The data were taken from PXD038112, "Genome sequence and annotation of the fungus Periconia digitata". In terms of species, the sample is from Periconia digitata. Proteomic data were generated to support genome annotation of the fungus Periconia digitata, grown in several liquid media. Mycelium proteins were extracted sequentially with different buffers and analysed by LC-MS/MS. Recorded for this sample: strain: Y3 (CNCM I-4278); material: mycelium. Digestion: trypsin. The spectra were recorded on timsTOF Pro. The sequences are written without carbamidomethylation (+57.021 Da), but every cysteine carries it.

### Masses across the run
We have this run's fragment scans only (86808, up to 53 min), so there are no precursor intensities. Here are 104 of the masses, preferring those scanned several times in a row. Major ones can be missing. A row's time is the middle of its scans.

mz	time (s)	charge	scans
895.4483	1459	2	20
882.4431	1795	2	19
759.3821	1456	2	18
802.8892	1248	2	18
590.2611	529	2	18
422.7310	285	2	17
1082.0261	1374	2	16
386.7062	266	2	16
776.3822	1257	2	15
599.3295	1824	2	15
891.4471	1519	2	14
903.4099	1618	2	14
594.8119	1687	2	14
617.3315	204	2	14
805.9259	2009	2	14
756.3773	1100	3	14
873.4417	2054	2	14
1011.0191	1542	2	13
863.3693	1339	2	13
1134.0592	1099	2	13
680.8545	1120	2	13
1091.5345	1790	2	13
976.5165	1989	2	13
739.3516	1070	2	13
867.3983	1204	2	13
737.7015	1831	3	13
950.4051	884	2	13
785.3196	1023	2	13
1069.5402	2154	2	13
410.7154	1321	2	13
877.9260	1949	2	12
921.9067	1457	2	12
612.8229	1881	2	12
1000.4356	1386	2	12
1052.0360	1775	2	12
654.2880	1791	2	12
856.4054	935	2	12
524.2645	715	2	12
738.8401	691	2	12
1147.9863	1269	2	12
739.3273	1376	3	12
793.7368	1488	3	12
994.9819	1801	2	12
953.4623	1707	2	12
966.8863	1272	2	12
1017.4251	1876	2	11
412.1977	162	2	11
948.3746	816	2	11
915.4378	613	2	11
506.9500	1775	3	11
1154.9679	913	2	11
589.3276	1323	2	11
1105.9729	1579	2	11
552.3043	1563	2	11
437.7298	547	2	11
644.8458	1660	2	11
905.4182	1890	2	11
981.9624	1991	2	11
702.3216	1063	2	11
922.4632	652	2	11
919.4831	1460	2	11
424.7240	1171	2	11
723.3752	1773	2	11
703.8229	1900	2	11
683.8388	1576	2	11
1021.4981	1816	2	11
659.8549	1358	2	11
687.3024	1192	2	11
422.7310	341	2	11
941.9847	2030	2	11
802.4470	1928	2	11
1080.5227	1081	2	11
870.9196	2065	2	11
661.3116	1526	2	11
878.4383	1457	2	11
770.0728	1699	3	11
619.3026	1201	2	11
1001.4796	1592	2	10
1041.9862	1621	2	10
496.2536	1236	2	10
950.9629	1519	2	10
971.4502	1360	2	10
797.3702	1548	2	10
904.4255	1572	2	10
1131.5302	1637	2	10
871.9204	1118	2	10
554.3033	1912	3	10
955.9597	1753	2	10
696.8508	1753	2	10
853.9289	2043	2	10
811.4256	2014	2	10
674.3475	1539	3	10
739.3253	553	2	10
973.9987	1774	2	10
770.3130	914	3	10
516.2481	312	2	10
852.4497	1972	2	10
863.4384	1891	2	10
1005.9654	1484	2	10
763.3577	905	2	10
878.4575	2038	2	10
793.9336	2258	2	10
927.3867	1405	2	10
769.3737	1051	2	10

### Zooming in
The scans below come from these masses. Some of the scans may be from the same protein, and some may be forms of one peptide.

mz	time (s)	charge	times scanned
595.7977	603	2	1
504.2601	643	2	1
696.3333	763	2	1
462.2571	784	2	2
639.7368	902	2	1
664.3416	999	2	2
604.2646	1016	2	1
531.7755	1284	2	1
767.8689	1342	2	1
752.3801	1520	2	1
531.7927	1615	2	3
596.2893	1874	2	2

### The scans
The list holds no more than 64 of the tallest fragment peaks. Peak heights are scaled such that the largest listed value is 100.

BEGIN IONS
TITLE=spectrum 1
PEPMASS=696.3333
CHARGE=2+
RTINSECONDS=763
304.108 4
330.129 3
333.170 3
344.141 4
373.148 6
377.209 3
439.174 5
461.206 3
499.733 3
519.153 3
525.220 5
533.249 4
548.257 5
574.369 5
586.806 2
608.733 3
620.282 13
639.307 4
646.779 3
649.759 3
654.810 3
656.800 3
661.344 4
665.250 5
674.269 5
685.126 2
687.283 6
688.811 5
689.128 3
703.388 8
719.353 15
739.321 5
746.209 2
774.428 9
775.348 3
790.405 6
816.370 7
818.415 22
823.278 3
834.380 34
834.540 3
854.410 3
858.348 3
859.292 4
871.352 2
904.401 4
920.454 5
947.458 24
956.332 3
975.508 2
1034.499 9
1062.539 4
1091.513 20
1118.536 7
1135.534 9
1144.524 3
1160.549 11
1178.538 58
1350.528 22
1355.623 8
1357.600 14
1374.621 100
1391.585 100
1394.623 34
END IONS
Matched peaks: 548.257 -> y5, 639.307 -> y12++, 661.344 -> y6, 774.428 -> y7, 975.508 -> y9, 1062.539 -> y10, 1144.524 -> b11
Top hit: NNTSSNIIDANTK
Confidence in the match: 0.75

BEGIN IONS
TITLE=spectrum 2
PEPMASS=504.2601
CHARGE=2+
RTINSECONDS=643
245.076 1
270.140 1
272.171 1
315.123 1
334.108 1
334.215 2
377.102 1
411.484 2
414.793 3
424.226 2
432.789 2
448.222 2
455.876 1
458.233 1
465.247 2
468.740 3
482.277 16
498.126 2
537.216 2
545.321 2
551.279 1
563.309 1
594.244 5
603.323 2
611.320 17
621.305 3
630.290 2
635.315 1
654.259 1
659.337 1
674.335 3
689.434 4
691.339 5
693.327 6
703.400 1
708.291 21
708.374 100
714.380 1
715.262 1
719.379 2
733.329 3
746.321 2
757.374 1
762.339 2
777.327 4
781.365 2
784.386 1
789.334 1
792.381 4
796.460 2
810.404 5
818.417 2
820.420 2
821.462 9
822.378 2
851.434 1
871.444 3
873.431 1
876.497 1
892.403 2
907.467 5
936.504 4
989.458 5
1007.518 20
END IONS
Matched peaks: 465.247 -> y4-NH3, 468.740 -> y8++, 482.277 -> y4, 611.320 -> y5, 691.339 -> y6-NH3, 708.374 -> y6, 821.462 -> y7, 936.504 -> y8, 1007.518 -> parent
Top hit: ADIPEHGIR
Confidence in the match: 0.70

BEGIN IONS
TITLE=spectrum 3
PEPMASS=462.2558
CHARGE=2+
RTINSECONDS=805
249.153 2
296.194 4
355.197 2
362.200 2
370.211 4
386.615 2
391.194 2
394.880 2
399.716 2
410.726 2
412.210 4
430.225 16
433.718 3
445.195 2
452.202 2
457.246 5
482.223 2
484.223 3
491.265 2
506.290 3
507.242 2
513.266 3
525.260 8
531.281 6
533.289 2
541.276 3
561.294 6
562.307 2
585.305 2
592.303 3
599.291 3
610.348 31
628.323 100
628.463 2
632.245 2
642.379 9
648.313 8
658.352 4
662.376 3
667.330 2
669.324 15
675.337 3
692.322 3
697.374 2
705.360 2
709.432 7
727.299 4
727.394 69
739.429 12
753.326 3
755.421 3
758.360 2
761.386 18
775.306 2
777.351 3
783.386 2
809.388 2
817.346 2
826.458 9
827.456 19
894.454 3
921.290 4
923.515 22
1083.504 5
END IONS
Matched peaks: 296.194 -> b3, 355.197 -> y7-H2O++, 412.210 -> y4-H2O, 430.225 -> y4, 482.223 -> internal PTPAD, 513.266 -> y5-H2O, 628.323 -> y6, 662.376 -> b7, 727.394 -> y7, 826.458 -> y8, 923.515 -> parent
Top hit: PVVPTPADK
Confidence in the match: 0.99

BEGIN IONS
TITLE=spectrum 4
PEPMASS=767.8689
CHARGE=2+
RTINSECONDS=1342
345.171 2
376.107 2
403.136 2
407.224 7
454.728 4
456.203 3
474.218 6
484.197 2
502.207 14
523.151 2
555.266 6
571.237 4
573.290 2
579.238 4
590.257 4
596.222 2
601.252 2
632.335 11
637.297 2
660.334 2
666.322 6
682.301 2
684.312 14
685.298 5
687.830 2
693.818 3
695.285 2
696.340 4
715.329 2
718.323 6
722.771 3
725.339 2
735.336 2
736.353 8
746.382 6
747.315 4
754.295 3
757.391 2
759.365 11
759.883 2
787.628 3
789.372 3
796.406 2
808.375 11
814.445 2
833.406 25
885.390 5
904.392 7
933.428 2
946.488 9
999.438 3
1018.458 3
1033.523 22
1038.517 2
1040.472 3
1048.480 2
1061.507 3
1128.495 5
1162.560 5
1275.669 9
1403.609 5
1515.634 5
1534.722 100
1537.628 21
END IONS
Matched peaks: 407.224 -> y3, 474.218 -> a5, 484.197 -> b5-H2O, 502.207 -> b5, 571.237 -> b6-H2O, 632.335 -> y5, 684.312 -> b7-H2O, 746.382 -> y6, 759.365 -> parent-NH3++, 833.406 -> y7, 885.390 -> b9-H2O, 946.488 -> y8, 1033.523 -> y9, 1128.495 -> b11, 1162.560 -> y10, 1534.722 -> parent
Top hit: SGDLESLSNPQPYK
Confidence in the match: 0.99

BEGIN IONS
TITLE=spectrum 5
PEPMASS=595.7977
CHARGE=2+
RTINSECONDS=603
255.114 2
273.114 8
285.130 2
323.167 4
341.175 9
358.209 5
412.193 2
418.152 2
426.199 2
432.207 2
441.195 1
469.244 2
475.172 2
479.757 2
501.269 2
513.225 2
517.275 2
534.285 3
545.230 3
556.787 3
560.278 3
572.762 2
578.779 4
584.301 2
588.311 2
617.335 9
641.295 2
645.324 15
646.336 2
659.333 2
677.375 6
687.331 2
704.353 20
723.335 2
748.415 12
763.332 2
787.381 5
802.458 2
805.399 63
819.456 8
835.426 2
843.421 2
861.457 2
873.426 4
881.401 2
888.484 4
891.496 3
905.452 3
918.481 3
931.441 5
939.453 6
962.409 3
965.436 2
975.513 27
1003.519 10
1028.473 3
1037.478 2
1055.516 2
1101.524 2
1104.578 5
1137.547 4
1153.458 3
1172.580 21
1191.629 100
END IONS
Matched peaks: 273.114 -> b3, 687.331 -> y7-NH3, 704.353 -> y7, 787.381 -> y8-H2O, 805.399 -> y8, 918.481 -> y9
Top hit: TNGITGNTGVEK
Confidence in the match: 0.90

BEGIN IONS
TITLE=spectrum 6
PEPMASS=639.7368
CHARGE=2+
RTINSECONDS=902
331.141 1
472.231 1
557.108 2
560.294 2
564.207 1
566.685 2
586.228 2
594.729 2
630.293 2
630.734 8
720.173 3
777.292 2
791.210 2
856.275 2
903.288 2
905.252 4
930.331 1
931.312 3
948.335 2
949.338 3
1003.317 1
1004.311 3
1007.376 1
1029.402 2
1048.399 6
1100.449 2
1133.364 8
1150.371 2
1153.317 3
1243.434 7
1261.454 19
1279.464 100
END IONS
Matched peaks: no ion series assigned
Top hit: unidentified

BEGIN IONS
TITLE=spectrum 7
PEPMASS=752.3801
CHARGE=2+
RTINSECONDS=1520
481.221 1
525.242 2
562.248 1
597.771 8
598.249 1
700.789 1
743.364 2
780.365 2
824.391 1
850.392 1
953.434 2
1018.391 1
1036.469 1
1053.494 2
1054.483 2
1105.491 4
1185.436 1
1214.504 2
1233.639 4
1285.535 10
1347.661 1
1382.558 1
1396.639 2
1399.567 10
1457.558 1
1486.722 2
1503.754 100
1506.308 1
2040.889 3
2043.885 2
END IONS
Matched peaks: 780.365 -> y6, 1233.639 -> y10, 1347.661 -> y11
Top hit: GVNPDKIDFEIEK
Confidence in the match: 0.90

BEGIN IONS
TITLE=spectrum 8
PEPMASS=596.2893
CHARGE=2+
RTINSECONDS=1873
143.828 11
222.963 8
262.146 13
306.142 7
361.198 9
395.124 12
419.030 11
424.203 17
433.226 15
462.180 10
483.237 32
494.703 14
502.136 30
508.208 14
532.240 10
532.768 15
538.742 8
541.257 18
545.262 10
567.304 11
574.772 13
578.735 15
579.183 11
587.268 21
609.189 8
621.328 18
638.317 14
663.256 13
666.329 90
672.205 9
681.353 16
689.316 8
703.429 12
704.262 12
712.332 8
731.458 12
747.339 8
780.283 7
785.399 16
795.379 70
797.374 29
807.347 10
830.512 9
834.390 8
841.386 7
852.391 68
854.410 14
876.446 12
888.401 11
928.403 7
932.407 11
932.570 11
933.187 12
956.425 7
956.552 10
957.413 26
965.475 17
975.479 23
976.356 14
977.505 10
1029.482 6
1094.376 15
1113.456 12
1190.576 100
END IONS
Matched peaks: 262.146 -> y2, 483.237 -> y8++, 666.329 -> y5, 795.379 -> y6, 834.390 -> y7-H2O, 841.386 -> b7-H2O, 852.391 -> y7, 965.475 -> y8
Top hit: EPLGEFWASR
Confidence in the match: 0.98

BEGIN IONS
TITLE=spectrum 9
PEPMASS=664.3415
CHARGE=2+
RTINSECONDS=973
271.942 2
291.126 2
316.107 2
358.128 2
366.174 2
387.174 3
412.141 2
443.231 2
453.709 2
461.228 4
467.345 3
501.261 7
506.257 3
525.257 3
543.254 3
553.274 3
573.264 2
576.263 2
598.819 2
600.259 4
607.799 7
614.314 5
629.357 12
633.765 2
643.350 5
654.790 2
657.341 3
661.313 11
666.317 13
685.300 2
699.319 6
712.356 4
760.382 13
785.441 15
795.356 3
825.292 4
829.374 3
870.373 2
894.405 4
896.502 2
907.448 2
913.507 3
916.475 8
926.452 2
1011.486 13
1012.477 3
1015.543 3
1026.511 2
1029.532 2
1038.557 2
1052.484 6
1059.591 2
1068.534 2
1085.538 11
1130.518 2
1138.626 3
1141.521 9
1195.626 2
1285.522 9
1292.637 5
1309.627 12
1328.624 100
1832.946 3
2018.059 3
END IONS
Matched peaks: 291.126 -> y3, 501.261 -> y5, 506.257 -> y10-NH3++, 600.259 -> b6, 607.799 -> y12++, 629.357 -> y6, 699.319 -> b7, 785.441 -> y8, 907.448 -> b9-NH3, 913.507 -> y9, 1011.486 -> y10-NH3, 1068.534 -> y11-NH3, 1085.538 -> y11, 1138.626 -> b11, 1195.626 -> b12
Top hit: LEGDQGVKPITGN
Confidence in the match: 0.99

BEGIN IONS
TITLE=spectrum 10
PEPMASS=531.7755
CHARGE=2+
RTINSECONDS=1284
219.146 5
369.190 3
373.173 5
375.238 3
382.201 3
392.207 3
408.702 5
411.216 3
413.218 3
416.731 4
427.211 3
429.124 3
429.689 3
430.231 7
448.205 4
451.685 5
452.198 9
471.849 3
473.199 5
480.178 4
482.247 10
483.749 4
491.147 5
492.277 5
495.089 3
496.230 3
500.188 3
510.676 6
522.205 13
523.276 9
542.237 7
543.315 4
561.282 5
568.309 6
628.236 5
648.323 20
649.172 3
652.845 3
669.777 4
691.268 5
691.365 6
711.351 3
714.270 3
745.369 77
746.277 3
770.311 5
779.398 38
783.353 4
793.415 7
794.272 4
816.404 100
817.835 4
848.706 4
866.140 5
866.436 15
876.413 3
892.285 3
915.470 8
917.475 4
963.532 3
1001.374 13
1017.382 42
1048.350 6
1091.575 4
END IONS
Matched peaks: 219.146 -> a2, 408.702 -> y8++, 448.205 -> y4, 561.282 -> y5, 648.323 -> y6, 745.369 -> y7, 816.404 -> y8, 915.470 -> y9
Top hit: FVAPSLEDGK
Confidence in the match: 0.99

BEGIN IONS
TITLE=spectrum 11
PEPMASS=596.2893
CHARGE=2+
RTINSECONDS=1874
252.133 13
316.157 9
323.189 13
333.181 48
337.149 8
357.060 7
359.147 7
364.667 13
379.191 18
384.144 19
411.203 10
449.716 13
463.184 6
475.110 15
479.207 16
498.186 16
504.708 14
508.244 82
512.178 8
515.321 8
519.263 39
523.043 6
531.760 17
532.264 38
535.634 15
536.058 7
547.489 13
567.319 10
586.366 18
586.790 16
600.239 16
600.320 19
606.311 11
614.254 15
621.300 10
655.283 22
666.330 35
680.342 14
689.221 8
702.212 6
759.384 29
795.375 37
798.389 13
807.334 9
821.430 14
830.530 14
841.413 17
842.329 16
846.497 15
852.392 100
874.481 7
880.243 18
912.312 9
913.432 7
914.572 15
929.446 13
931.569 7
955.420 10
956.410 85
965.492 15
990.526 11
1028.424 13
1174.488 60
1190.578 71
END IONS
Same precursor as scan 8 and at about the same time. Shared peaks include that scan's y5, y6 and y7.
Matched peaks: 316.157 -> y3-NH3, 379.191 -> b4-H2O, 519.263 -> y4, 666.330 -> y5, 795.375 -> y6, 852.392 -> y7
Top hit: EPLGEFWASR
Confidence in the match: 0.99

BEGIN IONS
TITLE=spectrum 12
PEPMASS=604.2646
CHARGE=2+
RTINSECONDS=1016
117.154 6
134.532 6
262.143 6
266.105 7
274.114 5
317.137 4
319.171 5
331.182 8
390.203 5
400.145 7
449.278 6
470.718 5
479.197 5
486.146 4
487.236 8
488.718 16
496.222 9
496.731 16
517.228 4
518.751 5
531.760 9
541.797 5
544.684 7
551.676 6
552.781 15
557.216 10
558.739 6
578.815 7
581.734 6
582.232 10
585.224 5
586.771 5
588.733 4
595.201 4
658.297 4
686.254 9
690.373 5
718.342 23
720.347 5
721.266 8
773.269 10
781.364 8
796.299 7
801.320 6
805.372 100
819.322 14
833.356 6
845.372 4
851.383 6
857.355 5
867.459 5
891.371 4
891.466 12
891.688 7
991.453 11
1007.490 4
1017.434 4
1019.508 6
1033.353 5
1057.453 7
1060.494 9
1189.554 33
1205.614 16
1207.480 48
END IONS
Matched peaks: 319.171 -> y3, 390.203 -> y4, 496.222 -> y9++, 718.342 -> y7, 805.372 -> y8, 991.453 -> y9
Top hit: DTWSDNVAGSR
Confidence in the match: 0.99

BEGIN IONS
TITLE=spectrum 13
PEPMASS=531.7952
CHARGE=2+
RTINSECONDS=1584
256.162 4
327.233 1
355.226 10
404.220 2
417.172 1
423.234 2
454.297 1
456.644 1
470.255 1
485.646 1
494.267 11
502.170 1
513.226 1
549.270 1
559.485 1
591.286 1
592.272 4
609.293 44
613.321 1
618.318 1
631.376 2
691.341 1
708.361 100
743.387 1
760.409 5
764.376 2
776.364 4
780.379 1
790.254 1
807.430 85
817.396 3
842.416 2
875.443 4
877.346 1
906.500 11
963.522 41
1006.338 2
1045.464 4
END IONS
Matched peaks: 256.162 -> b3, 355.226 -> b4, 404.220 -> y7++, 423.234 -> y3, 454.297 -> b5, 494.267 -> y4, 591.286 -> y5-H2O, 592.272 -> y5-NH3, 609.293 -> y5, 691.341 -> y6-NH3, 708.361 -> y6, 807.430 -> y7, 906.500 -> y8, 963.522 -> y9
Top hit: VGVVVDATFR
Confidence in the match: 0.99

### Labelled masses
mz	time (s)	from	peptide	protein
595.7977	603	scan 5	TNGITGNTGVEK	Transcriptional regulatory protein RXT2 N-terminal domain-containing protein (A0A9W4XPG3)
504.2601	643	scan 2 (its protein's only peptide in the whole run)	ADIPEHGIR (uncertain)	DNA helicase (A0A9W4UAF1), if the peptide is right (rests on one peptide)
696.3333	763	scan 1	NNTSSNIIDANTK (uncertain)	Uncharacterized protein (A0A9W4U9K8), if the peptide is right
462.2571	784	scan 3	PVVPTPADK	SGS-domain-containing protein (A0A9W4U5M4)
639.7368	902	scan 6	no label	-
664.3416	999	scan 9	LEGDQGVKPITGN	SGS-domain-containing protein (A0A9W4U5M4)
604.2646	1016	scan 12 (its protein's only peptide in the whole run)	DTWSDNVAGSR	ARM repeat-containing protein (A0A9W4XS93) (rests on one peptide)
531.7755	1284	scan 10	FVAPSLEDGK	Uncharacterized protein (A0A9W4U9K8)
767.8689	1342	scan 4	SGDLESLSNPQPYK	Transcriptional regulatory protein RXT2 N-terminal domain-containing protein (A0A9W4XPG3)
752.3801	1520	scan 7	GVNPDKIDFEIEK	SGS-domain-containing protein (A0A9W4U5M4)
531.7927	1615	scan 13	VGVVVDATFR	Uncharacterized protein (A0A9W4U9K8)
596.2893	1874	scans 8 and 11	EPLGEFWASR	Transcriptional regulatory protein RXT2 N-terminal domain-containing protein (A0A9W4XPG3)

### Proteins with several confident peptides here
- Scans 3, 7 and 9: 3 peptides of SGS-domain-containing protein (PDIGIT_LOCUS2758, A0A9W4U5M4). These scans cover residues 171-179, 199-211 and 268-280 of its 388 residues.
- Scans 4, 5, 8 and 11: 3 peptides of Transcriptional regulatory protein RXT2 N-terminal domain-containing protein (PDIGIT_LOCUS830, A0A9W4XPG3). These scans cover residues 51-64, 189-198 and 260-271 of its 446 residues.
- Scans 10 and 13: 2 peptides of Uncharacterized protein (PDIGIT_LOCUS3927, A0A9W4U9K8). These scans cover residues 39-48 and 580-589 of its 752 residues. Scan 1 may belong here too.